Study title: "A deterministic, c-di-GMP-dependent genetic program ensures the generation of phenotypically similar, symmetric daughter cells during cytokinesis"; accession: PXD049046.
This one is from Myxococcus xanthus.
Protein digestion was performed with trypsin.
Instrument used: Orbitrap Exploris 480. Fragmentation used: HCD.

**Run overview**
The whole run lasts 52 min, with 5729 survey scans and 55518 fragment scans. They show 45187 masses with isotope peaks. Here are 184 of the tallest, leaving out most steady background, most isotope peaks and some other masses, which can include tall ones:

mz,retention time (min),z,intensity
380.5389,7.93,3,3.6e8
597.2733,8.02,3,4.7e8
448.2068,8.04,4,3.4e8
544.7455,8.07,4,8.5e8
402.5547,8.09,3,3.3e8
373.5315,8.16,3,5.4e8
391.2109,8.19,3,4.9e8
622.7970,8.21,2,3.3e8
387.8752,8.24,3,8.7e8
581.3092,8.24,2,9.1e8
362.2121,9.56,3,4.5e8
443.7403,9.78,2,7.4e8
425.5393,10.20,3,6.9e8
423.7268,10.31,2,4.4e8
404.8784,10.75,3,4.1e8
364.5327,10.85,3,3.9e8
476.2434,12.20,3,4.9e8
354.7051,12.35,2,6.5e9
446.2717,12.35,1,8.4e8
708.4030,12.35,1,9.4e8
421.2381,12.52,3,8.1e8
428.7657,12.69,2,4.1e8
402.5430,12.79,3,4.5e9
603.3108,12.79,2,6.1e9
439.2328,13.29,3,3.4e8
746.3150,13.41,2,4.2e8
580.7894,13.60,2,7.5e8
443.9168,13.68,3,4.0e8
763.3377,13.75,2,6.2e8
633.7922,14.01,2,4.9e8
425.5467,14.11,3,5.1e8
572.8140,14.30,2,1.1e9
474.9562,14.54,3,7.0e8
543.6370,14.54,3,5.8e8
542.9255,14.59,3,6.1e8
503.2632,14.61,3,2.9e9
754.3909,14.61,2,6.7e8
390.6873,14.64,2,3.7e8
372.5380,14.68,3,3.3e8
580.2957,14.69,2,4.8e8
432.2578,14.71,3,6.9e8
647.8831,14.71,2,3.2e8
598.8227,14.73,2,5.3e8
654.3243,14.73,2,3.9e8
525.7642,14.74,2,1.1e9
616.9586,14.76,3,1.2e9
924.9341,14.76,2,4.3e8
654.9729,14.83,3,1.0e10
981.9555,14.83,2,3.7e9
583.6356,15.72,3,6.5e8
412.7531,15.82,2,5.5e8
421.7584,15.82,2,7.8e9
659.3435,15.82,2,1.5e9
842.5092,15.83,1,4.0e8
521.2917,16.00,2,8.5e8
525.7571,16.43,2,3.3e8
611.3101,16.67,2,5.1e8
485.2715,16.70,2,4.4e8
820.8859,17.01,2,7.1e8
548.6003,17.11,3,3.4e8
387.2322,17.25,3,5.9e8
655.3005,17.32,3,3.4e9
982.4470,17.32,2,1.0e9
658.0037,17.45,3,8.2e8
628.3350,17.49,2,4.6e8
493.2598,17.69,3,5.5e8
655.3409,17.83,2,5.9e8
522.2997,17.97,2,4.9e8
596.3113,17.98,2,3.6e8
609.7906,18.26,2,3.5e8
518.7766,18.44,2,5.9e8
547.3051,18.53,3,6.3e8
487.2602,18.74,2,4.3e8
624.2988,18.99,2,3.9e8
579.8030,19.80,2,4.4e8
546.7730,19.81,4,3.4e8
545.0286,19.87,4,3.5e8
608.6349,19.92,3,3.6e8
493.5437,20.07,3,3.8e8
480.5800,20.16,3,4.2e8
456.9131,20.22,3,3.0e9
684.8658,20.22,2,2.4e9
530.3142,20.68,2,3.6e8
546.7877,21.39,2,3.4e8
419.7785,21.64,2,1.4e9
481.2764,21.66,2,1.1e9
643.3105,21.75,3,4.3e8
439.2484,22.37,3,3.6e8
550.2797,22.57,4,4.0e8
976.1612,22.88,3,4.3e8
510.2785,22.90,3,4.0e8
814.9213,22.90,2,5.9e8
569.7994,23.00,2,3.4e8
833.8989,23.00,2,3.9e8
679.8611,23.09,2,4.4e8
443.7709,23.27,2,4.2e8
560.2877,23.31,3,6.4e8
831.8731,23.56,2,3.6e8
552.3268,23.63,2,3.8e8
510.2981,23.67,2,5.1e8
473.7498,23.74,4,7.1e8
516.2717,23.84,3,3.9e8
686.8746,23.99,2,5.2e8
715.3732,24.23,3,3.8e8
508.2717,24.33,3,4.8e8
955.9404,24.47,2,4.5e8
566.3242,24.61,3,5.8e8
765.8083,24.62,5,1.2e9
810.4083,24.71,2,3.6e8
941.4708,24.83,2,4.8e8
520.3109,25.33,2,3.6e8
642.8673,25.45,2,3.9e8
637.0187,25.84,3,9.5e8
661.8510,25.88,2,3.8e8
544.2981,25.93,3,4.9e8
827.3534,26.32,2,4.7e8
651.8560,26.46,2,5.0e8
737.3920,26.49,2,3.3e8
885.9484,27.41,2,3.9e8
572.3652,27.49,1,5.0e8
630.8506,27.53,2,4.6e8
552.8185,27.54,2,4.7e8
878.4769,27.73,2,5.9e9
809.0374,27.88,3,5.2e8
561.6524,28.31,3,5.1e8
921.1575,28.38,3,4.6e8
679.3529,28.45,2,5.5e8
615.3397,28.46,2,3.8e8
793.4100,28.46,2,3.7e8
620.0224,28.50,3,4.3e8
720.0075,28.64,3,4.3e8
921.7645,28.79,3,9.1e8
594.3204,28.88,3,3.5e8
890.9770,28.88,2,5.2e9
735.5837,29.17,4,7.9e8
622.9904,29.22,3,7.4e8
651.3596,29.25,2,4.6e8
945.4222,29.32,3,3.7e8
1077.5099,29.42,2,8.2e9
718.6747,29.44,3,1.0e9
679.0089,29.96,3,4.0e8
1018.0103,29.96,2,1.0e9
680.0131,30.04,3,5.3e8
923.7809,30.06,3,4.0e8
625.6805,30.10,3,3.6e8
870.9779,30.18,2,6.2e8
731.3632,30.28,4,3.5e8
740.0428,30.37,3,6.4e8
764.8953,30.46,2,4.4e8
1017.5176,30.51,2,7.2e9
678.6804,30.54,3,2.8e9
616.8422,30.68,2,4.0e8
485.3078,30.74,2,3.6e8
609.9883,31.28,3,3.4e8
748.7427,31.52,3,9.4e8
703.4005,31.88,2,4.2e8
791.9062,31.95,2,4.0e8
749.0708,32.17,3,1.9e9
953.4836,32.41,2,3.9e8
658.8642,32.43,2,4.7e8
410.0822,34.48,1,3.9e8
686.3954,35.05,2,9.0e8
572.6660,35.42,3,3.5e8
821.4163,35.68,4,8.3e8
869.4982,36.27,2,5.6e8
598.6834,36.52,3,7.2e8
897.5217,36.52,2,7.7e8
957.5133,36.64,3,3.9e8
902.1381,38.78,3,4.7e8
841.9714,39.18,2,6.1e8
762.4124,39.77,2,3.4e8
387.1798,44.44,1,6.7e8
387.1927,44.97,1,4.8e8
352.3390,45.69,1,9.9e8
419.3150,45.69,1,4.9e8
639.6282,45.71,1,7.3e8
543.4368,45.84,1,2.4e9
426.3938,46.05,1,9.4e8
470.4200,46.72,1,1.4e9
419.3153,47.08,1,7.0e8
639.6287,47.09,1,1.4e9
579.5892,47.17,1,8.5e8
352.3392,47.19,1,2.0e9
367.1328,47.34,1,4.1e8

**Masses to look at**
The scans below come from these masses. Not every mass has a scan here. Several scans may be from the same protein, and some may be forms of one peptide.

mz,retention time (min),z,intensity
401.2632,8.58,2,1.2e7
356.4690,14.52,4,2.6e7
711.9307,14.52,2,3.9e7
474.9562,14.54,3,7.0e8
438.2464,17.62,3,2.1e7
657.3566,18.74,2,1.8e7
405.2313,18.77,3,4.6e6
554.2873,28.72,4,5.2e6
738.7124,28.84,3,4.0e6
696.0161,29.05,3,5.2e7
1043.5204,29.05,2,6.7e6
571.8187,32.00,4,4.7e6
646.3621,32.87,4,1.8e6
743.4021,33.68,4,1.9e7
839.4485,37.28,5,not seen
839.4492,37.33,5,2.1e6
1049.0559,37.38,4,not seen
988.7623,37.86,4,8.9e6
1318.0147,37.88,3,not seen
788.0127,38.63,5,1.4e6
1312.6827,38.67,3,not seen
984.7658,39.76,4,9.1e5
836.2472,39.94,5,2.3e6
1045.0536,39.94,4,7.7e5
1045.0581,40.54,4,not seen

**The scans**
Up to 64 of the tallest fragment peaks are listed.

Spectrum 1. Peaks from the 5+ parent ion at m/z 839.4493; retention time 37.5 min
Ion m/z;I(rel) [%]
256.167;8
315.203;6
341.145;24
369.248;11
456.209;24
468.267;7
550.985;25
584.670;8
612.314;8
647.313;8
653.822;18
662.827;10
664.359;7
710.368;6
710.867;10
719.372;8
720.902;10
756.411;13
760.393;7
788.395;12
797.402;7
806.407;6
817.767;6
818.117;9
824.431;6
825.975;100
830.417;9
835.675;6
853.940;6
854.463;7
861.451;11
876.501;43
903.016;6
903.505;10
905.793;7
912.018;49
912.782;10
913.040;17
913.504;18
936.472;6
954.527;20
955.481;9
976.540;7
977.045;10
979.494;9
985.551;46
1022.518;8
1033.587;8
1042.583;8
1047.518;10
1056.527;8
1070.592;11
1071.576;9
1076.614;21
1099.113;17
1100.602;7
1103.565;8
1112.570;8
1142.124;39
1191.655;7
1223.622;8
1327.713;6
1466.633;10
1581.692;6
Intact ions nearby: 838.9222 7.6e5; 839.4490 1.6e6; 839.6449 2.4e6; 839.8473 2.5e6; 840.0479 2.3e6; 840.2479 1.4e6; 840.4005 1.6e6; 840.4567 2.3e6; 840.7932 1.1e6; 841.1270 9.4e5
Peak labels: 468.267: y4 | 1076.614: y10 | 1327.713: y12 | 664.359: y12++ | 720.902: y13++ | 825.975: y15++ | 550.985: y15+++ | 876.501: y16++ | 584.670: y16+++ | 912.018: y17++ | 985.551: y18++ | 1070.592: y20++ | 1099.113: y21++ | 647.313: b5 | 760.393: b6 | 861.451: b7 | 1223.622: b11 | 612.314: b11++ | 662.827: b12++ | 719.372: b13++ | 806.407: b15++ | 955.481: b18++ | 1112.570: b22++ | 903.016: y17-H2O++ | 903.505: y17-NH3++ | 976.540: y18-H2O++ | 977.045: y18-NH3++ | 1033.587: y19-NH3++ | 854.463: b8-CH4SO | 653.822: b12-H2O++ | 710.368: b13-H2O++ | 710.867: b13-NH3++ | 797.402: b15-H2O++ | 853.940: b16-H2O++ | 1047.518: b21-NH3++ | 1103.565: b22-H2O++
ID: LKM(ox)EELTGGTFTISSLGQSGGLFATPIINHPEVGILGVHR
Est. probability: 0.90

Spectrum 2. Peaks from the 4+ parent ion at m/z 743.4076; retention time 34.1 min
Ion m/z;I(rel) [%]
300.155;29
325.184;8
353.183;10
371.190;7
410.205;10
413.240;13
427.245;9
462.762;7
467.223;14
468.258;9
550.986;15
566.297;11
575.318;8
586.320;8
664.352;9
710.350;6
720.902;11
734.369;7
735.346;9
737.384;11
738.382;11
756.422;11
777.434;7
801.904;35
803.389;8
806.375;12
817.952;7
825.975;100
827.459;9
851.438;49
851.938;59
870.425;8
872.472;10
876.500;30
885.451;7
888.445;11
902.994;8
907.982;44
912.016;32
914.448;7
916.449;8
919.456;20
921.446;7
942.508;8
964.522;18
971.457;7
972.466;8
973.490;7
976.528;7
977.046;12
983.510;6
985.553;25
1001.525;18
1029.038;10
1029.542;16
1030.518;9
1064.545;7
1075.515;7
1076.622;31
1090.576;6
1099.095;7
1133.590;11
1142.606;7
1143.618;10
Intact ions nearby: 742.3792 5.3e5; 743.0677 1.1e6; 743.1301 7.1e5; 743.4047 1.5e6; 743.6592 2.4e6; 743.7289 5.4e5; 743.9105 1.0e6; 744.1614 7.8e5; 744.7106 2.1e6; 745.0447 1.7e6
Relative to scan 1, the neutral mass is about 1222.61 Da lighter. Recurring here: that scan's y4, y10, y13++, y15++, y15+++, y16++, y17++ and y18++.
Peak labels: 468.258: y4 | 1076.622: y10 | 720.902: y13++ | 825.975: y15++ | 550.986: y15+++ | 876.500: y16++ | 912.016: y17++ | 985.553: y18++ | 888.445: b10 | 1001.525: b11 | 977.046: y18-NH3++ | 371.190: b4-H2O | 870.425: b10-H2O | 983.510: b11-H2O
ID: TISSLGQSGGLFATPIINHPEVGILGVHR
Est. probability: 0.90

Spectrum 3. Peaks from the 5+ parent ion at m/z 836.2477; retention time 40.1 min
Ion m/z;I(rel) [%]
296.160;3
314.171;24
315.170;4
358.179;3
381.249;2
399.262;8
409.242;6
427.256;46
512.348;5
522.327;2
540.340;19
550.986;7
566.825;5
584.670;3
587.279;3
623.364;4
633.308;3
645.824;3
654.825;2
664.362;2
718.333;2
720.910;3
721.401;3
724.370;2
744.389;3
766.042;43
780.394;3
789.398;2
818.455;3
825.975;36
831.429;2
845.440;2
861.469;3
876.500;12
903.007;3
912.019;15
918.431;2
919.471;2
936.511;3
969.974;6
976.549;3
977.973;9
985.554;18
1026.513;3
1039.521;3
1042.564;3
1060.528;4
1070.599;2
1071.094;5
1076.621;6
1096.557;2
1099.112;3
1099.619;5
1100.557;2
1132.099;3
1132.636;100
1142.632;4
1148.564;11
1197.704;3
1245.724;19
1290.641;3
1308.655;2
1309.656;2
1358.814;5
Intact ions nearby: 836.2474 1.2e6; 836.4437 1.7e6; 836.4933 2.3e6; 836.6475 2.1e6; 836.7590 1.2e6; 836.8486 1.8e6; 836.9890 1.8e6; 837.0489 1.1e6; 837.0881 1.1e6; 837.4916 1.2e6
Relative to scan 1, this peptide measures about 16.01 Da lighter. Recurring here: scan 1's y15++, y15+++, y16++, y16+++, y17++, y18++, y20++ and y21++. Shifted by that mass, divided by the ion's charge: scan 1's b6 to 744.389, b7 to 845.440, b12++ to 654.825.
Peak labels: 1076.621: y10 | 664.362: y12++ | 720.910: y13++ | 825.975: y15++ | 550.986: y15+++ | 876.500: y16++ | 584.670: y16+++ | 912.019: y17++ | 985.554: y18++ | 1070.599: y20++ | 1099.112: y21++ | 1142.632: y22++ | 861.469: y25+++ | 744.389: b6 | 845.440: b7 | 1060.528: b10 | 1308.655: b12 | 654.825: b12++ | 903.007: y17-H2O++ | 976.549: y18-H2O++ | 1290.641: b12-H2O | 645.824: b12-H2O++ | 789.398: b15-H2O++ | 1039.521: b21-NH3++ | 1071.094: y20++ M+1 | 1099.619: y21++ M+1 | 1309.656: b12 M+1
ID: LKMEELTGGTFTISSLGQSGGLFATPIINHPEVGILGVHR
Est. probability: 0.90
Likely interfering peptide: EALIIPVVITVYADR, 2+, precursor 836.49. Ions: 314.171: b3 | 427.256: b4 | 540.340: b5 | 936.511: y8 | 1132.636: y10 | 1245.724: y11

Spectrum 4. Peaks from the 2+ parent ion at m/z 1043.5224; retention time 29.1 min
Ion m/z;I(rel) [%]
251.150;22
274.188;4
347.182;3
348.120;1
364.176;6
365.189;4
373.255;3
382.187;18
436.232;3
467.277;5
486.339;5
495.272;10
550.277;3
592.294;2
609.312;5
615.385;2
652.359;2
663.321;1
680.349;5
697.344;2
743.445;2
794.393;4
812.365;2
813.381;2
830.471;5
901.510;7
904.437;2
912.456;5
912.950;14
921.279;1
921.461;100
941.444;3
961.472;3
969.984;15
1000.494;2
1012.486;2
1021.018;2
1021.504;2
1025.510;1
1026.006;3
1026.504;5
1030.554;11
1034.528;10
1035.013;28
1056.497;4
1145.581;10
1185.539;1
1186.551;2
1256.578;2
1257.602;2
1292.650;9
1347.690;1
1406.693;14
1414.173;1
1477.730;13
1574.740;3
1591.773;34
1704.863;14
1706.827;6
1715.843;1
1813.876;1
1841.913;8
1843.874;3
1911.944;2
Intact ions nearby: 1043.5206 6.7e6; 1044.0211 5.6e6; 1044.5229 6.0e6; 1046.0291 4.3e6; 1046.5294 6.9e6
Peak labels: 274.188: y2 | 373.255: y3 | 486.339: y4 | 615.385: y5 | 743.445: y6 | 830.471: y7 | 901.510: y8 | 1030.554: y9 | 1145.581: y10 | 1292.650: y11 | 1406.693: y12 | 1477.730: y13 | 1591.773: y14 | 1704.863: y15 | 1841.913: y16 | 921.461: y16++ | 969.984: y17++ | 382.187: b3 | 495.272: b4 | 609.312: b5 | 680.349: b6 | 794.393: b7 | 1056.497: b9 | 1185.539: b10 | 1256.578: b11 | 1911.944: b17 | 1574.740: y14-NH3 | 912.456: y16-H2O++ | 912.950: y16-NH3++ | 961.472: y17-NH3++ | 364.176: b3-H2O | 592.294: b5-NH3 | 663.321: b6-NH3 | 467.277: a4 | 652.359: a6 | 1034.528: parent-H2O++ | 1035.013: parent-NH3++ | 251.150: internal HL | 436.232: internal HLNA | 1186.551: b10 M+1
ID: FPHLNANFDEASQELVVR
Est. probability: 0.99

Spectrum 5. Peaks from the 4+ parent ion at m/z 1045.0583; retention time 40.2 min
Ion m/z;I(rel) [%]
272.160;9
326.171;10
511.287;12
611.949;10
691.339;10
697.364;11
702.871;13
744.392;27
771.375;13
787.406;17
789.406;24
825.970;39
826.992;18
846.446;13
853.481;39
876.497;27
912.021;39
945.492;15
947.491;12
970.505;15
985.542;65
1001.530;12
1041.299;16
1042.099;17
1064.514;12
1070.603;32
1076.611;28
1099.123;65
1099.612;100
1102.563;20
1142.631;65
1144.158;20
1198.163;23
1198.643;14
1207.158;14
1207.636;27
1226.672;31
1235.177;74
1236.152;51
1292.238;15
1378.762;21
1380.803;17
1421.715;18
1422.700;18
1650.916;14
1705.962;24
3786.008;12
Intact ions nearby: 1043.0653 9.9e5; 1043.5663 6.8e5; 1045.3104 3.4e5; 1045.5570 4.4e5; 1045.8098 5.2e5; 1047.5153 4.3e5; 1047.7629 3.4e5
The same neutral mass as scan 3, at another charge and at about the same time. Recurring here: scan 3's y10, y15++, y16++, y17++, y18++, y20++, y21++ and y22++.
Peak labels: 1076.611: y10 | 1650.916: y15 | 825.970: y15++ | 876.497: y16++ | 912.021: y17++ | 985.542: y18++ | 1042.099: y19++ | 1070.603: y20++ | 1099.123: y21++ | 1142.631: y22++ | 1235.177: y24++ | 1378.762: y27++ | 744.392: b6 | 1421.715: b13 | 947.491: b18++ | 1198.163: y23-NH3++ | 1226.672: y24-NH3++ | 702.871: b13-NH3++ | 789.406: b15-H2O++ | 846.446: b16-NH3++ | 272.160: internal LTG | 326.171: internal PEV
ID: LKMEELTGGTFTISSLGQSGGLFATPIINHPEVGILGVHR
Est. probability: 0.90

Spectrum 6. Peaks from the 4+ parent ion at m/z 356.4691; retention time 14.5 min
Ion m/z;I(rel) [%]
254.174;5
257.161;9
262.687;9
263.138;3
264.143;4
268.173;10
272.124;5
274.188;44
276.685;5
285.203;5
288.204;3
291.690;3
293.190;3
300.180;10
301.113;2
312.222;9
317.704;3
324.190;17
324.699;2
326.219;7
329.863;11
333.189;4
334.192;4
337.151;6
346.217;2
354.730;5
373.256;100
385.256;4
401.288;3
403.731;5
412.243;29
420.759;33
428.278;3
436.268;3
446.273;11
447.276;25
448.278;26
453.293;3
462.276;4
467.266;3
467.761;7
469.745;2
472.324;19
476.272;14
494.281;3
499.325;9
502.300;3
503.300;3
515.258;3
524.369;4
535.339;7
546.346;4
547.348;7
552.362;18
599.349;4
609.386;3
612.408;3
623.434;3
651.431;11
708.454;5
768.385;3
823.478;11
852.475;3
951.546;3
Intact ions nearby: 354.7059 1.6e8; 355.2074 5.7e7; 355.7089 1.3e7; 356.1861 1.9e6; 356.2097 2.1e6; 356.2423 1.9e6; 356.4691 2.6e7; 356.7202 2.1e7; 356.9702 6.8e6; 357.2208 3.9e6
Peak labels: 274.188: y2 | 373.256: y3 | 472.324: y4 | 285.203: b2 | 453.293: b4 | 552.362: b5 | 276.685: b5++ | 651.431: b6 | 326.219: b6++ | 708.454: b7 | 354.730: b7++ | 823.478: b8 | 412.243: b8++ | 951.546: b9 | 476.272: b9++ | 257.161: y2-NH3 | 436.268: b4-NH3 | 535.339: b5-NH3 | 317.704: b6-NH3++ | 346.217: b7-NH3++ | 403.731: b8-NH3++ | 467.266: b9-H2O++ | 467.761: b9-NH3++ | 524.369: a5 | 623.434: a6 | 272.124: internal VGD | 301.113: internal GDQ
ID: KRPAVVGDQVVVR
Est. probability: 0.99

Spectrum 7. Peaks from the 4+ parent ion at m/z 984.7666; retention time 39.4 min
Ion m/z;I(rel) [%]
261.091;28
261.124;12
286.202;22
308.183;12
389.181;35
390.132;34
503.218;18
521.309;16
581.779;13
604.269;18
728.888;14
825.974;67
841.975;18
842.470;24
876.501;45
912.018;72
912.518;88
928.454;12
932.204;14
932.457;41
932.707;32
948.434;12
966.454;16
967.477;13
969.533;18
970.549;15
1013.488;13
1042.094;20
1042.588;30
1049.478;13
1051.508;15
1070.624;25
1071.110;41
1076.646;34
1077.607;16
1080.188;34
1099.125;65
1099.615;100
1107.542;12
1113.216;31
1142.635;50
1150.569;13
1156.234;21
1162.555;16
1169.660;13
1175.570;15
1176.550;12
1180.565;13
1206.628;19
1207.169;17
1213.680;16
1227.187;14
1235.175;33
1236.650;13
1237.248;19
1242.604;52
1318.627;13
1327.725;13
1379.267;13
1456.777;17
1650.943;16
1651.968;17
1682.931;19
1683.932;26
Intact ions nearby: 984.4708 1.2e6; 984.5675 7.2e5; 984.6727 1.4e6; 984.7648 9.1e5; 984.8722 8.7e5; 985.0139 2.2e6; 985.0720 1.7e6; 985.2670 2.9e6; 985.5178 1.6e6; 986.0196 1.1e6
Compared with scan 3, the neutral mass is about 241.16 Da lighter. The peaks in common include scan 3's y15++, y16++, y17++, y21++ and y22++. Shifted by that mass: scan 3's b6 to 503.218 (b4 here), b7 to 604.269 (b5 here).
Peak labels: 1213.680: y11 | 1327.725: y12 | 1650.943: y15 | 825.974: y15++ | 876.501: y16++ | 912.018: y17++ | 1042.094: y19++ | 1099.125: y21++ | 1142.635: y22++ | 1235.175: y24++ | 261.091: b2 | 390.132: b3 | 503.218: b4 | 604.269: b5 | 1180.565: b11 | 1162.555: b11-H2O | 912.518: y17++ M+1 | 1042.588: y19++ M+1
ID: MEELTGGTFTISSLGQSGGLFATPIINHPEVGILGVHR
Est. probability: 0.90

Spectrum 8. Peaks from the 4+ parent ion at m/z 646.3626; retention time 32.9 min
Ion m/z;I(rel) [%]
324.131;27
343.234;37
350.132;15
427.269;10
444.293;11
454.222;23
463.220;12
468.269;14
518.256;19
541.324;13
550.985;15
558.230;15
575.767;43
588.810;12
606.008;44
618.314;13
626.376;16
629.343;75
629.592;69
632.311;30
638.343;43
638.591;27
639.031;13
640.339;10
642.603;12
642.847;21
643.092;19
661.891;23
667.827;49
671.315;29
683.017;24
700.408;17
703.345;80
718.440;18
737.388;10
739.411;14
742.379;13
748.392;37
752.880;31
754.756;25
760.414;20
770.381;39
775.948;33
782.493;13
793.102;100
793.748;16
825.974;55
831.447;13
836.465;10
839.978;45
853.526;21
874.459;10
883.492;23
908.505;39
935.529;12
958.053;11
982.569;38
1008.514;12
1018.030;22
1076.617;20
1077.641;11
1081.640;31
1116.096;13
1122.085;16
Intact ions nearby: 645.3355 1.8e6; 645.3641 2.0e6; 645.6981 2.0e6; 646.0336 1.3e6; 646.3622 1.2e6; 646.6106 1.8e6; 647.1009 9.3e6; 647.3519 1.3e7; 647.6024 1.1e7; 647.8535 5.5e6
Peak labels: 468.269: y4 | 1076.617: y10 | 825.974: y15++ | 550.985: y15+++ | 760.414: b8 | 831.447: b9 | 742.379: b8-H2O
ID: LGQSGGLFATPIINHPEVGILGVHR
Est. probability: 0.35
Alternatives: anything else (confidence 0.65)

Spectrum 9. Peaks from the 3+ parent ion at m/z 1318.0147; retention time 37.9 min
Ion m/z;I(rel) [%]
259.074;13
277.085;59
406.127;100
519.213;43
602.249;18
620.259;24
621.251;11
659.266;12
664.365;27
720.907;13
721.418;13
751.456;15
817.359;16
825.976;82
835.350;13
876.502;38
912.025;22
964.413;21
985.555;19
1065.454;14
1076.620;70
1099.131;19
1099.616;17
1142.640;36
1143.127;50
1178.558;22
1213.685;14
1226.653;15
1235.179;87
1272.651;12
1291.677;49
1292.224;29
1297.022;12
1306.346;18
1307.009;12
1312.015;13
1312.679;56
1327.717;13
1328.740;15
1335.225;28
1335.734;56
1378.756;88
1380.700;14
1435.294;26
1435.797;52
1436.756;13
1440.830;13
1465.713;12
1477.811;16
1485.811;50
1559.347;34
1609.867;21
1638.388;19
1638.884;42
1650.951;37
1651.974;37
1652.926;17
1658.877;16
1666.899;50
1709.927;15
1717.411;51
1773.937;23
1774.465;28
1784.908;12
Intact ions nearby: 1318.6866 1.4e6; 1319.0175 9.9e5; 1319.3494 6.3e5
Compared with scan 7, the neutral mass is about 15.98 Da heavier. Shared peaks include scan 7's y12, y15, y15++, y16++, y17++, y21++, y22++ and y24++. Moved by the same mass: scan 7's b3 to 406.127, b4 to 519.213, b5 to 620.259.
Peak labels: 751.456: y7 | 1076.620: y10 | 1213.685: y11 | 1327.717: y12 | 664.365: y12++ | 1440.830: y13 | 720.907: y13++ | 1650.951: y15 | 825.976: y15++ | 876.502: y16++ | 912.025: y17++ | 985.555: y18++ | 1099.131: y21++ | 1142.640: y22++ | 1235.179: y24++ | 1335.225: y26++ | 1378.756: y27++ | 1435.294: y28++ | 1485.811: y29++ | 1559.347: y30++ | 1609.867: y31++ | 1638.388: y32++ | 1666.899: y33++ | 1717.411: y34++ | 1773.937: y35++ | 277.085: b2 | 406.127: b3 | 519.213: b4 | 620.259: b5 | 835.350: b8 | 1226.653: y24-NH3++ | 259.074: b2-H2O | 602.249: b5-H2O | 659.266: b6-H2O | 964.413: b9-H2O | 1065.454: b10-H2O | 1178.558: b11-H2O | 1465.713: b14-H2O | 1312.015: parent-H2O+++ | 1335.734: y26++ M+1 | 1435.797: y28++ M+1 | 1638.884: y32++ M+1
ID: M(ox)EELTGGTFTISSLGQSGGLFATPIINHPEVGILGVHR
Est. probability: 0.98

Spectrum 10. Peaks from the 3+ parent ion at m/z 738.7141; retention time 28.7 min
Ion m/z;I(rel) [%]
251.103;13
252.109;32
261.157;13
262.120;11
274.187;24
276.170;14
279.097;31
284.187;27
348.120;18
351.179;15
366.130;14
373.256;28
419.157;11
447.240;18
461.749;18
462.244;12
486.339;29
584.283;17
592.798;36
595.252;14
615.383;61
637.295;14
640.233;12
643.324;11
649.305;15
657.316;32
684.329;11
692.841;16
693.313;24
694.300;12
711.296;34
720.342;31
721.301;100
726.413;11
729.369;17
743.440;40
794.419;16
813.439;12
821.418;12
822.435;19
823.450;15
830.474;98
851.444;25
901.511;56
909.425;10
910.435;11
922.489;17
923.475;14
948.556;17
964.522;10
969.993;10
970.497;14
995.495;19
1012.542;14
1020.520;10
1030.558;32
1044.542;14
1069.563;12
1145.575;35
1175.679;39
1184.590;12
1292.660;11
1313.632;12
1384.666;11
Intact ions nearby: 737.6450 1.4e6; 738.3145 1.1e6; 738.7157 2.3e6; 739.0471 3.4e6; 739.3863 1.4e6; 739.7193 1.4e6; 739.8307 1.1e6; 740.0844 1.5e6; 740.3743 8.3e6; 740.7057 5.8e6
Relative to scan 4, the neutral mass is about 128.09 Da heavier. The peaks in common include that scan's y5, y6, y7, y8, y9, y10, y11 and y17++. Shifted by that mass: scan 4's b7 to 922.489 (b8 here), b9 to 1184.590 (b10 here), b10 to 1313.632 (b11 here), b11 to 1384.666 (b12 here).
Peak labels: 274.187: y2 | 373.256: y3 | 486.339: y4 | 615.383: y5 | 743.440: y6 | 830.474: y7 | 901.511: y8 | 1030.558: y9 | 1145.575: y10 | 1292.660: y11 | 969.993: y17++ | 276.170: b2 | 922.489: b8 | 461.749: b8++ | 1069.563: b9 | 1184.590: b10 | 592.798: b10++ | 1313.632: b11 | 657.316: b11++ | 1384.666: b12 | 692.841: b12++ | 1020.520: b18++ | 726.413: y6-NH3 | 813.439: y7-NH3 | 1012.542: y9-H2O | 584.283: b10-NH3++ | 684.329: b12-NH3++ | 262.120: internal NF | 462.244: internal PHLN | 970.497: y17++ M+1
ID: KFPHLNANFDEASQELVVR
Est. probability: 0.99

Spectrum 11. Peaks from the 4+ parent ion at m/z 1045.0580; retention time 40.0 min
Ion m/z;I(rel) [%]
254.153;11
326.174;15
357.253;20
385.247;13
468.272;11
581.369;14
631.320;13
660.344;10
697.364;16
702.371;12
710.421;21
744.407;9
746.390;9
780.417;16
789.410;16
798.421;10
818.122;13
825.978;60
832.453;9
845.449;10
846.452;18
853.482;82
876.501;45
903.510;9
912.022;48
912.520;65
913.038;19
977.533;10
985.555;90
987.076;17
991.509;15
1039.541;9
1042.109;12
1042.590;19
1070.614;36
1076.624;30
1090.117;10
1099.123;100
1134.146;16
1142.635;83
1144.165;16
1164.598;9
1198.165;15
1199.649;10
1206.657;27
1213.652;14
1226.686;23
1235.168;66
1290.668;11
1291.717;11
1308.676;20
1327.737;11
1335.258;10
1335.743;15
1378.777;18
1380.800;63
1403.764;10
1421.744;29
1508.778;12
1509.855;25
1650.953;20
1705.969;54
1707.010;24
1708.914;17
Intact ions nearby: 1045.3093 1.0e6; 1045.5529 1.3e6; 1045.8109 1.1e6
The same neutral mass as scan 3, at another charge and at about the same time. Recurring here: scan 3's y10, y15++, y16++, y17++, y18++, y20++, y21++ and y22++.
Peak labels: 468.272: y4 | 1076.624: y10 | 1327.737: y12 | 1650.953: y15 | 825.978: y15++ | 876.501: y16++ | 912.022: y17++ | 985.555: y18++ | 1042.109: y19++ | 1070.614: y20++ | 1099.123: y21++ | 1142.635: y22++ | 1206.657: y23++ | 1235.168: y24++ | 1291.717: y25++ | 1335.258: y26++ | 1378.777: y27++ | 631.320: b5 | 744.407: b6 | 845.449: b7 | 1308.676: b12 | 1421.744: b13 | 1508.778: b14 | 798.421: b15++ | 1708.914: b16 | 1199.649: b35+++ | 903.510: y17-NH3++ | 1090.117: y21-H2O++ | 1134.146: y22-NH3++ | 1198.165: y23-NH3++ | 1226.686: y24-NH3++ | 1290.668: b12-H2O | 702.371: b13-H2O++ | 746.390: b14-NH3++ | 789.410: b15-H2O++ | 846.452: b16-NH3++ | 326.174: internal PEV | 912.520: y17++ M+1
ID: LKMEELTGGTFTISSLGQSGGLFATPIINHPEVGILGVHR
Est. probability: 0.99

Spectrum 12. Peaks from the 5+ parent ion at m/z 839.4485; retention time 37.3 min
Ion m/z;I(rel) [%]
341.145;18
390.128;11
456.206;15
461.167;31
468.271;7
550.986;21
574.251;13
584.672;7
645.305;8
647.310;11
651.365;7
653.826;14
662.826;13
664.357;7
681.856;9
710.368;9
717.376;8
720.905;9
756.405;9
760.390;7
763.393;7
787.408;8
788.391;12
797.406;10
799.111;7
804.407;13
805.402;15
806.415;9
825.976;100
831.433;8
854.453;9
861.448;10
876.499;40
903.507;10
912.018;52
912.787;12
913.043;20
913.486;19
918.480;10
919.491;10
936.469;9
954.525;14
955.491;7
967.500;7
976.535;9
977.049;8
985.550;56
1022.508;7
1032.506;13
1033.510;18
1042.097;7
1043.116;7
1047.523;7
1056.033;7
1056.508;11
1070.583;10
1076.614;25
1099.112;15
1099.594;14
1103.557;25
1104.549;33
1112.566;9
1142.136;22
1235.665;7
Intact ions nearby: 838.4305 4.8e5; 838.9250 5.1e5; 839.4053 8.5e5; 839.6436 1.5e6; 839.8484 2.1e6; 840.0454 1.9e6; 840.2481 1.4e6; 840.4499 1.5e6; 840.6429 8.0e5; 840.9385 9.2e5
The same precursor as scan 1 and at about the same time. Recurring here: that scan's y13++, y15++, y15+++, y16++, y16+++, y17++, y18++ and y21++.
Peak labels: 468.271: y4 | 1076.614: y10 | 664.357: y12++ | 720.905: y13++ | 825.976: y15++ | 550.986: y15+++ | 876.499: y16++ | 584.672: y16+++ | 912.018: y17++ | 985.550: y18++ | 1042.097: y19++ | 1099.112: y21++ | 919.491: y27+++ | 647.310: b5 | 760.390: b6 | 861.448: b7 | 662.826: b12++ | 806.415: b15++ | 955.491: b18++ | 1056.033: b21++ | 1112.566: b22++ | 903.507: y17-NH3++ | 976.535: y18-H2O++ | 977.049: y18-NH3++ | 653.826: b12-H2O++ | 710.368: b13-H2O++ | 797.406: b15-H2O++ | 1047.523: b21-NH3++ | 1103.557: b22-H2O++
ID: LKM(ox)EELTGGTFTISSLGQSGGLFATPIINHPEVGILGVHR
Est. probability: 0.90

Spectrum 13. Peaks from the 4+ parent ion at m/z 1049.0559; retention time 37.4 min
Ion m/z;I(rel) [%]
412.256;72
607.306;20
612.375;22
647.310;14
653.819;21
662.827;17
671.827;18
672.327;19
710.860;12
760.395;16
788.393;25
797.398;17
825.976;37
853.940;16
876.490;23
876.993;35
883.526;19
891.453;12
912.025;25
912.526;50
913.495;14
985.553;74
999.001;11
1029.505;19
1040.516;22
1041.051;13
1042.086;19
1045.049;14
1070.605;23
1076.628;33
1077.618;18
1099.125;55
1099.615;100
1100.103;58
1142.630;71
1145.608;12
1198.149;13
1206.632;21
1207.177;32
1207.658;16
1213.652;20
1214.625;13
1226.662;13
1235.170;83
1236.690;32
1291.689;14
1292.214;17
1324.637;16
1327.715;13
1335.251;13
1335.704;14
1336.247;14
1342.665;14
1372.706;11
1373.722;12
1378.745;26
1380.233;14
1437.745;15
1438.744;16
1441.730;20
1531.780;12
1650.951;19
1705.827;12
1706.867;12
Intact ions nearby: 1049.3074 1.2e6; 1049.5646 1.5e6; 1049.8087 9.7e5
Same neutral mass as scan 12, at another charge and at about the same time. The peaks in common include scan 12's b12++, y10, y15++, y16++, y17++, y18++, y19++ and y21++.
Peak labels: 1076.628: y10 | 1327.715: y12 | 1650.951: y15 | 825.976: y15++ | 876.490: y16++ | 912.025: y17++ | 985.553: y18++ | 1042.086: y19++ | 1070.605: y20++ | 1099.125: y21++ | 1142.630: y22++ | 1235.170: y24++ | 1291.689: y25++ | 1335.251: y26++ | 1378.745: y27++ | 647.310: b5 | 760.395: b6 | 1324.637: b12 | 662.827: b12++ | 1437.745: b13 | 891.453: b17++ | 999.001: b19++ | 1198.149: y23-NH3++ | 1226.662: y24-NH3++ | 653.819: b12-H2O++ | 710.860: b13-NH3++ | 797.398: b15-H2O++ | 1706.867: b16-H2O | 853.940: b16-H2O++ | 876.993: y16++ M+1 | 912.526: y17++ M+1 | 1438.744: b13 M+1
ID: LKM(ox)EELTGGTFTISSLGQSGGLFATPIINHPEVGILGVHR
Est. probability: 0.90

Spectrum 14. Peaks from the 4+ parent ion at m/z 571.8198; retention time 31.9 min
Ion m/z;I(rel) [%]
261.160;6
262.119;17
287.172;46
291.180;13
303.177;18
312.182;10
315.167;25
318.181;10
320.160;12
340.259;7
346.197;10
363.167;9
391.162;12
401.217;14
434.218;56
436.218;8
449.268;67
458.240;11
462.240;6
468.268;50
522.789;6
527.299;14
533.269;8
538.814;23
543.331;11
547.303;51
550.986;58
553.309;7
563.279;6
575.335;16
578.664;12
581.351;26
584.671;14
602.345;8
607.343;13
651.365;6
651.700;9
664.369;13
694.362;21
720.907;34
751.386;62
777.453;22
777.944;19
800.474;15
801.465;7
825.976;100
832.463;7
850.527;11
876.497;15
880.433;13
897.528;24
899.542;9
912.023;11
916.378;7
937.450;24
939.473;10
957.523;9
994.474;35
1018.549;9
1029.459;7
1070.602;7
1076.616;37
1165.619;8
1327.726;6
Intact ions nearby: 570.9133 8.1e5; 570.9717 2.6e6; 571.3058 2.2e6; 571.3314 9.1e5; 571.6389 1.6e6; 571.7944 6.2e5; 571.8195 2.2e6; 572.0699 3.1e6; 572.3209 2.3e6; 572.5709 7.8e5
Relative to scan 2, the neutral mass is about 686.35 Da lighter. Shared peaks include scan 2's y4, y10, y13++, y15++, y15+++, y16++ and y17++. Shifted by that mass: scan 2's b11 to 315.167 (b4 here).
Peak labels: 312.182: y2 | 468.268: y4 | 581.351: y5 | 291.180: y5++ | 850.527: y8 | 1076.616: y10 | 538.814: y10++ | 607.343: y11++ | 1327.726: y12 | 664.369: y12++ | 720.907: y13++ | 777.453: y14++ | 825.976: y15++ | 550.986: y15+++ | 876.497: y16++ | 584.671: y16+++ | 912.023: y17++ | 1070.602: y20++ | 315.167: b4 | 462.240: b5 | 533.269: b6 | 957.523: b10 | 287.172: a4 | 261.160: internal LF | 318.181: internal GLF | 320.160: internal FAT | 575.335: internal PIINH
ID: SGGLFATPIINHPEVGILGVHR
Est. probability: 0.99

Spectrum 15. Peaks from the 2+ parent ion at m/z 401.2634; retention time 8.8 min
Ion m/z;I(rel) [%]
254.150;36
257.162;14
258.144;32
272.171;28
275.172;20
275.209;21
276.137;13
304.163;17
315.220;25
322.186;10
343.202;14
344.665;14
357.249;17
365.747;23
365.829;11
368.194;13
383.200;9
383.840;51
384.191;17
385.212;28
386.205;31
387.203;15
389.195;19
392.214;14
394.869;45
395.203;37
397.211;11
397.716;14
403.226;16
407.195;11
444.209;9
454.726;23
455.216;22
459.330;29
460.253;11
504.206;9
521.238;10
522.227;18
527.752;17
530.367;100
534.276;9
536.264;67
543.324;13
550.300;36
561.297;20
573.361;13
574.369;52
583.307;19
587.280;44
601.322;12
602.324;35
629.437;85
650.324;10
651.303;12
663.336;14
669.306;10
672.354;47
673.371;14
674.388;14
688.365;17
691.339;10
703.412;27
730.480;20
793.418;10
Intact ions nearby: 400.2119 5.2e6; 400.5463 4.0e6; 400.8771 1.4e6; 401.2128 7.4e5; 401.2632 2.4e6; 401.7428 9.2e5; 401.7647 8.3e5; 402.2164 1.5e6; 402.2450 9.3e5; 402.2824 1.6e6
Peak labels: 275.209: y2 | 459.330: y4 | 530.367: y5 | 629.437: y6 | 315.220: y6++ | 730.480: y7 | 365.747: y7++ | 343.202: b4 | 254.150: b3-H2O
ID: ATVAALKK
Est. probability: 0.99

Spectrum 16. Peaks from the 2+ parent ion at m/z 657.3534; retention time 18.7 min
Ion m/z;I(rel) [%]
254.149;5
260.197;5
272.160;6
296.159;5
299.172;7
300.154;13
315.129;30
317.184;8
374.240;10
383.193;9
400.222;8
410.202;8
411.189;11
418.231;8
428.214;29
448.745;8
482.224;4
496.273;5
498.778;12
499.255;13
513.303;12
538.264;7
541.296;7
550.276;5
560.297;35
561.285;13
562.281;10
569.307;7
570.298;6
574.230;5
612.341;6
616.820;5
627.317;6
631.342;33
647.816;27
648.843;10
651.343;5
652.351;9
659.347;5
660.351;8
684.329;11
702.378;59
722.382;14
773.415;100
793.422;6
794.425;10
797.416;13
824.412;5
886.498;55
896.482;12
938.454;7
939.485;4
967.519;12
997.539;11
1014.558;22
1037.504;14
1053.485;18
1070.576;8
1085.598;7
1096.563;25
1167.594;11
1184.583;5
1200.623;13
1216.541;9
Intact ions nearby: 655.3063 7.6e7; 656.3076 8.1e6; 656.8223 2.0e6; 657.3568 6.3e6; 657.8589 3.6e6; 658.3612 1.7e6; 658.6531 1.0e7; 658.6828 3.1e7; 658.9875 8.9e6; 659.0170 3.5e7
Peak labels: 260.197: y2 | 374.240: y3 | 631.342: y6 | 702.378: y7 | 773.415: y8 | 886.498: y9 | 1014.558: y10 | 1085.598: y11 | 1200.623: y12 | 300.154: b3 | 428.214: b4 | 541.296: b5 | 612.341: b6 | 1167.594: b12 | 997.539: y10-NH3 | 498.778: y10-H2O++ | 410.202: b4-H2O | 411.189: b4-NH3 | 793.422: b9-H2O | 272.160: a3 | 400.222: a4 | 513.303: a5 | 648.843: parent-NH3++ | 315.129: internal N(deam)AQ
ID: LN(deam)AQLAAAGENIK
Est. probability: 0.99

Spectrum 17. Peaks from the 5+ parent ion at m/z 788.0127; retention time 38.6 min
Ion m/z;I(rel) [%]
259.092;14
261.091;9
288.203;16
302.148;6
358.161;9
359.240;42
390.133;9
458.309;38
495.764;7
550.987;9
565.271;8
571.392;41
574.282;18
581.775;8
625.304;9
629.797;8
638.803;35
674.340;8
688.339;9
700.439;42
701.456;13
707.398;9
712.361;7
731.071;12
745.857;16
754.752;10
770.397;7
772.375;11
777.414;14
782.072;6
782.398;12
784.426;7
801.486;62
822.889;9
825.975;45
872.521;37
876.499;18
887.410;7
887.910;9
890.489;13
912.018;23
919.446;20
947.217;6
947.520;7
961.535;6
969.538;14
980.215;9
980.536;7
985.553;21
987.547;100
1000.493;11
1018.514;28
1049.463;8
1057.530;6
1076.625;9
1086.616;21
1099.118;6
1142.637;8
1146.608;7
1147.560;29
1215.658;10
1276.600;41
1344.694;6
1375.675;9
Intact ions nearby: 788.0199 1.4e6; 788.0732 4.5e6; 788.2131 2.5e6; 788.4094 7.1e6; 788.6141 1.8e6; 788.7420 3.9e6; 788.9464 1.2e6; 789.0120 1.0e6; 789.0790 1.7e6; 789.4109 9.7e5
The same neutral mass as scan 7, in a different charge state. The peaks in common include that scan's b2, b3, y15++, y16++, y17++, y21++ and y22++.
Peak labels: 1076.625: y10 | 825.975: y15++ | 550.987: y15+++ | 876.499: y16++ | 912.018: y17++ | 985.553: y18++ | 1099.118: y21++ | 1142.637: y22++ | 890.489: y26+++ | 261.091: b2 | 390.133: b3 | 1049.463: b10-H2O
ID: MEELTGGTFTISSLGQSGGLFATPIINHPEVGILGVHR
Est. probability: 0.90
Likely interfering peptide: FTAPHFAFVEEVDATELVALR, 3+, precursor 788.07. Ions: 288.203: y2 | 359.240: y3 | 458.309: y4 | 571.392: y5 | 700.439: y6 | 772.375: b7 | 801.486: y7 | 872.521: y8 | 919.446: b8 | 987.547: y9 | 1018.514: b9 | 1086.616: y10 | 1147.560: b10 | 1215.658: y11 | 1276.600: b11 | 1344.694: y12 | 1375.675: b12

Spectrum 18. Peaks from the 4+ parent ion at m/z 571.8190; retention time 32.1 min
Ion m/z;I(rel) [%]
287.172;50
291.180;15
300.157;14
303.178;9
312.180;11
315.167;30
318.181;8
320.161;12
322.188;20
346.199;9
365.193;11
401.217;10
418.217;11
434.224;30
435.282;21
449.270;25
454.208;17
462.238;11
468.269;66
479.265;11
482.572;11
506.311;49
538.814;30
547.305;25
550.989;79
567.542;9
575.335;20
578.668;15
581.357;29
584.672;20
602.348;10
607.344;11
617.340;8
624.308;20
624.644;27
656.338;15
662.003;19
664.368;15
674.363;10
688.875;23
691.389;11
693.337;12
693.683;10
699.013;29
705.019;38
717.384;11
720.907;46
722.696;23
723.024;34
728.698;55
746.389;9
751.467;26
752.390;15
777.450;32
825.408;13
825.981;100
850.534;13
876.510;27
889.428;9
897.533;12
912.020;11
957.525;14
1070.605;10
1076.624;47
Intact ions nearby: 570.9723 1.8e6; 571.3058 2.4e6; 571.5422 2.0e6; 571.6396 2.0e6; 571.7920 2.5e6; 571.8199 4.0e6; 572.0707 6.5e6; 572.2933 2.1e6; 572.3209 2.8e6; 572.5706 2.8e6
The same precursor as scan 14 and at about the same time. Shared peaks include scan 14's y13++, y14++, y15++, y15+++, y16++, y16+++, y17++ and y20++.
Peak labels: 312.180: y2 | 468.269: y4 | 581.357: y5 | 291.180: y5++ | 751.467: y7 | 850.534: y8 | 1076.624: y10 | 538.814: y10++ | 607.344: y11++ | 664.368: y12++ | 720.907: y13++ | 777.450: y14++ | 825.981: y15++ | 550.989: y15+++ | 876.510: y16++ | 584.672: y16+++ | 912.020: y17++ | 1070.605: y20++ | 315.167: b4 | 462.238: b5 | 287.172: a4 | 318.181: internal GLF | 320.161: internal FAT | 365.193: internal INH | 575.335: internal PIINH
ID: SGGLFATPIINHPEVGILGVHR
Est. probability: 0.99

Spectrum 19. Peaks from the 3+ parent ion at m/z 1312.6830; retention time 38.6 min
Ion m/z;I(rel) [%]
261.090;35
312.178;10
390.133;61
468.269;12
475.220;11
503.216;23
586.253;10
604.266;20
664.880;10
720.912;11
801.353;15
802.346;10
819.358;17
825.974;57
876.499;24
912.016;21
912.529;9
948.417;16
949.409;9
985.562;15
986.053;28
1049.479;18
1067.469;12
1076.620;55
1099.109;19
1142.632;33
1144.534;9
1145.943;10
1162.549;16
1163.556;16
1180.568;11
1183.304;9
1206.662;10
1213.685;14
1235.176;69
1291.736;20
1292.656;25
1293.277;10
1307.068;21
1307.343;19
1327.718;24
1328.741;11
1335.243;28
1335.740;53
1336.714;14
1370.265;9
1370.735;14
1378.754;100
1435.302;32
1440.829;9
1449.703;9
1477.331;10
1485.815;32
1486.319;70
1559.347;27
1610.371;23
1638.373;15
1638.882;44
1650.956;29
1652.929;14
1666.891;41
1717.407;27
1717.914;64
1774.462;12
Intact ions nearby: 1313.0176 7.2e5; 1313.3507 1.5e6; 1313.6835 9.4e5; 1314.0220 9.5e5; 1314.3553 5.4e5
The same neutral mass as scan 17, at another charge and at about the same time. The peaks in common include scan 17's b3, y10, y15++, y16++, y17++, y18++, y21++ and y22++.
Peak labels: 312.178: y2 | 468.269: y4 | 1076.620: y10 | 1213.685: y11 | 1327.718: y12 | 1440.829: y13 | 720.912: y13++ | 1650.956: y15 | 825.974: y15++ | 876.499: y16++ | 912.016: y17++ | 985.562: y18++ | 1099.109: y21++ | 1142.632: y22++ | 1206.662: y23++ | 1235.176: y24++ | 1291.736: y25++ | 1335.243: y26++ | 1378.754: y27++ | 1435.302: y28++ | 1485.815: y29++ | 1559.347: y30++ | 1638.373: y32++ | 1666.891: y33++ | 1717.407: y34++ | 261.090: b2 | 390.133: b3 | 503.216: b4 | 604.266: b5 | 819.358: b8 | 1067.469: b10 | 1180.568: b11 | 586.253: b5-H2O | 801.353: b8-H2O | 948.417: b9-H2O | 1049.479: b10-H2O | 1162.549: b11-H2O | 1449.703: b14-H2O | 475.220: a4 | 1163.556: b11-H2O M+1 | 1335.740: y26++ M+1 | 1486.319: y29++ M+1 | 1638.882: y32++ M+1 | 1717.914: y34++ M+1
ID: MEELTGGTFTISSLGQSGGLFATPIINHPEVGILGVHR
Est. probability: 0.99

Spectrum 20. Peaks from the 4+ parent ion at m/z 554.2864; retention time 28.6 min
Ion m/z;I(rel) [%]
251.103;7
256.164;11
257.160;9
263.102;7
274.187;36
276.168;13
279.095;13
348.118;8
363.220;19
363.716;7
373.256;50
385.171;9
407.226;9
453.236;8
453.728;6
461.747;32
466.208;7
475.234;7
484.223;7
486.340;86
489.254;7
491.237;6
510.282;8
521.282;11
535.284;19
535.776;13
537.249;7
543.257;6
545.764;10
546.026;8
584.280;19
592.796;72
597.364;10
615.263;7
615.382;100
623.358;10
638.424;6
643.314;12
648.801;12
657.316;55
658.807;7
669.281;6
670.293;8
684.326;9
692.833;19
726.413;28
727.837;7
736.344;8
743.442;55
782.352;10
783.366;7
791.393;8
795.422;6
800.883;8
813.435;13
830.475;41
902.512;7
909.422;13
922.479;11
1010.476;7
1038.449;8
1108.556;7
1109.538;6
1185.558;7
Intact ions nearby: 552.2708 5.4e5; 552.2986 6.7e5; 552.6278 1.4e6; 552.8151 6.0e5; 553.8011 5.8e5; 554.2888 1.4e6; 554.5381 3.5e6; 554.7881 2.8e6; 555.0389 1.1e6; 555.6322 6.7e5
The same neutral mass as scan 10, in a different charge state and at about the same time. Shared peaks include scan 10's b11++, b12++, y2, y3, y4, y5, y6 and y7.
Peak labels: 274.187: y2 | 373.256: y3 | 486.340: y4 | 615.382: y5 | 743.442: y6 | 830.475: y7 | 276.168: b2 | 510.282: b4 | 623.358: b5 | 922.479: b8 | 461.747: b8++ | 535.284: b9++ | 592.796: b10++ | 657.316: b11++ | 692.833: b12++ | 736.344: b13++ | 491.237: b13+++ | 257.160: y2-NH3 | 597.364: y5-H2O | 726.413: y6-NH3 | 363.220: y6-H2O++ | 363.716: y6-NH3++ | 813.435: y7-NH3 | 407.226: y7-NH3++ | 453.236: b8-NH3++ | 584.280: b10-NH3++ | 648.801: b11-NH3++ | 684.326: b12-NH3++ | 727.837: b13-NH3++ | 263.102: internal FD
ID: KFPHLNANFDEASQELVVR
Est. probability: 0.99

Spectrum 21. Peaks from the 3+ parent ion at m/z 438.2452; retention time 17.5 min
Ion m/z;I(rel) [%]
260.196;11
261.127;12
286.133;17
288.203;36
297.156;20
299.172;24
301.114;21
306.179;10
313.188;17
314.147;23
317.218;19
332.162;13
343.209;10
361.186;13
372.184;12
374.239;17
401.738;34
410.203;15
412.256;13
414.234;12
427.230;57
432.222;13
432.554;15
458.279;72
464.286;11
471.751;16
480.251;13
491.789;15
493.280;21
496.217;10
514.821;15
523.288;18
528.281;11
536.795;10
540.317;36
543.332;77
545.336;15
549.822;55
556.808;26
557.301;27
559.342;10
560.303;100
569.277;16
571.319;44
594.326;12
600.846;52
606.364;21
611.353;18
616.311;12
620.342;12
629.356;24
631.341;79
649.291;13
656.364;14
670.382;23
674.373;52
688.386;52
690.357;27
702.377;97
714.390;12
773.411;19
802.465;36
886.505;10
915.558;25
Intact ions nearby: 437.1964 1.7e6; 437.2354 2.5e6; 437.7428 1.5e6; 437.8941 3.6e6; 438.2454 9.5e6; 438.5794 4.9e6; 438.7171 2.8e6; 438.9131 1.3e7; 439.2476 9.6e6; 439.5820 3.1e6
Relative to scan 16, the neutral mass is about 0.98 Da lighter. Shared peaks include scan 16's y2, y3, y6, y7, y8 and y9. Moved by the same mass: scan 16's b3 to 299.172, b4 to 427.230, b5 to 540.317, b6 to 611.353.
Peak labels: 260.196: y2 | 374.239: y3 | 560.303: y5 | 631.341: y6 | 702.377: y7 | 773.411: y8 | 886.505: y9 | 299.172: b3 | 427.230: b4 | 540.317: b5 | 611.353: b6 | 410.203: b4-NH3 | 523.288: b5-NH3 | 594.326: b6-NH3 | 301.114: internal GEN | 313.188: internal AQL | 314.147: internal NAQ
ID: LNAQLAAAGENIK
Est. probability: 0.99

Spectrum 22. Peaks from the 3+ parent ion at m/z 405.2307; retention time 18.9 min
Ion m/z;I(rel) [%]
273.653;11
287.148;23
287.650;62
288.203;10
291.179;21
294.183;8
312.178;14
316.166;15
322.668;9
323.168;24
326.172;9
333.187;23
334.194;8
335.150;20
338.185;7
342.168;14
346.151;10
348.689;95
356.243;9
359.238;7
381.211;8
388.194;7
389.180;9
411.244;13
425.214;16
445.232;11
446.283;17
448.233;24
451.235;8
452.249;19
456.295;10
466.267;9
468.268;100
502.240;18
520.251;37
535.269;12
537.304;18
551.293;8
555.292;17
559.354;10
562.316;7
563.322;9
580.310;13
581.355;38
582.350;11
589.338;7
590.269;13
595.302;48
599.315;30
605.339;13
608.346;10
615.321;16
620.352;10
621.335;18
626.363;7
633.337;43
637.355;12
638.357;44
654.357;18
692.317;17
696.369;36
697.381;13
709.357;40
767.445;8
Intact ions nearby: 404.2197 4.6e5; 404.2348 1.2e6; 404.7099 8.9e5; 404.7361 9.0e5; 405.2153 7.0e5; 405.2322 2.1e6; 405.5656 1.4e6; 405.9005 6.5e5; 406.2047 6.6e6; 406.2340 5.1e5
Relative to scan 18, this peptide measures about 1070.58 Da lighter. The peaks in common include that scan's y2, y4, y5 and y5++.
Peak labels: 312.178: y2 | 411.244: y3 | 468.268: y4 | 581.355: y5 | 291.179: y5++ | 520.251: b5 | 633.337: b6 | 346.151: b3-H2O | 502.240: b5-H2O | 615.321: b6-H2O | 605.339: a6 | 326.172: internal PEV
ID: HPEVGILGVHR
Est. probability: 0.99

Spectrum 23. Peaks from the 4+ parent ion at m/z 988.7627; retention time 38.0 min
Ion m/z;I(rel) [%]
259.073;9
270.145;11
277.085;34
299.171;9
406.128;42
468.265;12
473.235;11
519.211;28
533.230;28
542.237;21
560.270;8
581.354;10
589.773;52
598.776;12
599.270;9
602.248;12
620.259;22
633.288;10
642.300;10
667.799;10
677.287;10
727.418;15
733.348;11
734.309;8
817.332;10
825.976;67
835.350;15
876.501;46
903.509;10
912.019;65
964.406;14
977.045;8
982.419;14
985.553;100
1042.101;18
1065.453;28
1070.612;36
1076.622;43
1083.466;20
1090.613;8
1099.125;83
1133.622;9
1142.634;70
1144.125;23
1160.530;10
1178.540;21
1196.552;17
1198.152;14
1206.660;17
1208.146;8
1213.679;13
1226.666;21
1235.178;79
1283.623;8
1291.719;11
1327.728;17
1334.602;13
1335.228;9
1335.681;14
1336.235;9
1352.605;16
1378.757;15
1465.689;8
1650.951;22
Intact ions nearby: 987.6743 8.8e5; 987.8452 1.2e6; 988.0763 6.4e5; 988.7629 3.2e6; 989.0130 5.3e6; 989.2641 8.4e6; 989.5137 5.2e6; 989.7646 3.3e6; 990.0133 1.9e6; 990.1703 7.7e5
The same neutral mass as scan 9, at another charge and at about the same time. Recurring here: scan 9's y16++, y17++, y18++, y21++, y22++, y24++, y26++ and y27++.
Peak labels: 468.265: y4 | 581.354: y5 | 1076.622: y10 | 1213.679: y11 | 1327.728: y12 | 1650.951: y15 | 825.976: y15++ | 876.501: y16++ | 912.019: y17++ | 985.553: y18++ | 1042.101: y19++ | 1070.612: y20++ | 1099.125: y21++ | 1142.634: y22++ | 1206.660: y23++ | 1235.178: y24++ | 1291.719: y25++ | 1335.228: y26++ | 1378.757: y27++ | 277.085: b2 | 406.128: b3 | 519.211: b4 | 620.259: b5 | 677.287: b6 | 734.309: b7 | 835.350: b8 | 982.419: b9 | 1083.466: b10 | 1196.552: b11 | 903.509: y17-NH3++ | 977.045: y18-NH3++ | 1090.613: y21-NH3++ | 1133.622: y22-H2O++ | 1198.152: y23-NH3++ | 1226.666: y24-NH3++ | 259.073: b2-H2O | 602.248: b5-H2O | 817.332: b8-H2O | 964.406: b9-H2O | 1065.453: b10-H2O | 1178.540: b11-H2O | 1352.605: b13-H2O | 1465.689: b14-H2O | 270.145: internal ATP | 299.171: internal LGQ
ID: M(ox)EELTGGTFTISSLGQSGGLFATPIINHPEVGILGVHR
Est. probability: 0.99

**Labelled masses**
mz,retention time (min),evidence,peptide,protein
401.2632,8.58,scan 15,ATVAALKK,Dihydrolipoamide acetyltransferase component of pyruvate dehydrogenase complex (Q9X6X2)
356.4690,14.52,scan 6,KRPAVVGDQVVVR,Dihydrolipoamide acetyltransferase component of pyruvate dehydrogenase complex (Q9X6X2)
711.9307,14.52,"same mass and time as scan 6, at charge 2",KRPAVVGDQVVVR,Dihydrolipoamide acetyltransferase component of pyruvate dehydrogenase complex (Q9X6X2)
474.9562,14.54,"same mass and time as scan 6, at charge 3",KRPAVVGDQVVVR,Dihydrolipoamide acetyltransferase component of pyruvate dehydrogenase complex (Q9X6X2)
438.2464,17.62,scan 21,LNAQLAAAGENIK,Dihydrolipoamide acetyltransferase component of pyruvate dehydrogenase complex (Q9X6X2)
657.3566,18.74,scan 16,LN(deam)AQLAAAGENIK,Dihydrolipoamide acetyltransferase component of pyruvate dehydrogenase complex (Q9X6X2)
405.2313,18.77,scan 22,HPEVGILGVHR,Dihydrolipoamide acetyltransferase component of pyruvate dehydrogenase complex (Q9X6X2)
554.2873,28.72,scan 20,KFPHLNANFDEASQELVVR,Dihydrolipoamide acetyltransferase component of pyruvate dehydrogenase complex (Q9X6X2)
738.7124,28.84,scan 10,KFPHLNANFDEASQELVVR,Dihydrolipoamide acetyltransferase component of pyruvate dehydrogenase complex (Q9X6X2)
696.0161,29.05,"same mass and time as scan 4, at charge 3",FPHLNANFDEASQELVVR,Dihydrolipoamide acetyltransferase component of pyruvate dehydrogenase complex (Q9X6X2)
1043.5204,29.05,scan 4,FPHLNANFDEASQELVVR,Dihydrolipoamide acetyltransferase component of pyruvate dehydrogenase complex (Q9X6X2)
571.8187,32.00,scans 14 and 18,SGGLFATPIINHPEVGILGVHR,Dihydrolipoamide acetyltransferase component of pyruvate dehydrogenase complex (Q9X6X2)
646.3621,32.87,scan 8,LGQSGGLFATPIINHPEVGILGVHR (only a guess),"Dihydrolipoamide acetyltransferase component of pyruvate dehydrogenase complex (Q9X6X2), if the peptide is right"
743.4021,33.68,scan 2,TISSLGQSGGLFATPIINHPEVGILGVHR,Dihydrolipoamide acetyltransferase component of pyruvate dehydrogenase complex (Q9X6X2)
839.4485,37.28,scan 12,LKM(ox)EELTGGTFTISSLGQSGGLFATPIINHPEVGILGVHR,Dihydrolipoamide acetyltransferase component of pyruvate dehydrogenase complex (Q9X6X2)
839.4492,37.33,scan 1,LKM(ox)EELTGGTFTISSLGQSGGLFATPIINHPEVGILGVHR,Dihydrolipoamide acetyltransferase component of pyruvate dehydrogenase complex (Q9X6X2)
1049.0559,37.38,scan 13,LKM(ox)EELTGGTFTISSLGQSGGLFATPIINHPEVGILGVHR,Dihydrolipoamide acetyltransferase component of pyruvate dehydrogenase complex (Q9X6X2)
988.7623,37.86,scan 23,M(ox)EELTGGTFTISSLGQSGGLFATPIINHPEVGILGVHR,Dihydrolipoamide acetyltransferase component of pyruvate dehydrogenase complex (Q9X6X2)
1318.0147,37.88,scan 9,M(ox)EELTGGTFTISSLGQSGGLFATPIINHPEVGILGVHR,Dihydrolipoamide acetyltransferase component of pyruvate dehydrogenase complex (Q9X6X2)
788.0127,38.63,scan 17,MEELTGGTFTISSLGQSGGLFATPIINHPEVGILGVHR,Dihydrolipoamide acetyltransferase component of pyruvate dehydrogenase complex (Q9X6X2)
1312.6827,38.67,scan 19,MEELTGGTFTISSLGQSGGLFATPIINHPEVGILGVHR,Dihydrolipoamide acetyltransferase component of pyruvate dehydrogenase complex (Q9X6X2)
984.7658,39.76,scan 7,MEELTGGTFTISSLGQSGGLFATPIINHPEVGILGVHR,Dihydrolipoamide acetyltransferase component of pyruvate dehydrogenase complex (Q9X6X2)
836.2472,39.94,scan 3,LKMEELTGGTFTISSLGQSGGLFATPIINHPEVGILGVHR,Dihydrolipoamide acetyltransferase component of pyruvate dehydrogenase complex (Q9X6X2)
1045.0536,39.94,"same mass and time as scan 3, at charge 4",LKMEELTGGTFTISSLGQSGGLFATPIINHPEVGILGVHR,Dihydrolipoamide acetyltransferase component of pyruvate dehydrogenase complex (Q9X6X2)
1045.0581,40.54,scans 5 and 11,LKMEELTGGTFTISSLGQSGGLFATPIINHPEVGILGVHR,Dihydrolipoamide acetyltransferase component of pyruvate dehydrogenase complex (Q9X6X2)

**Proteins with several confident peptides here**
- Scans 1, 2, 3, 4, 5, 6, 7, 9, 10, 11, 12, 13, 14, 15, 16, 17, 18, 19, 20, 21, 22 and 23: 10 peptides of Dihydrolipoamide acetyltransferase component of pyruvate dehydrogenase complex (Q9X6X2). These scans cover residues 227-239, 249-274, 321-360 and 363-375 of its 416 residues. Scan 8 may belong here too.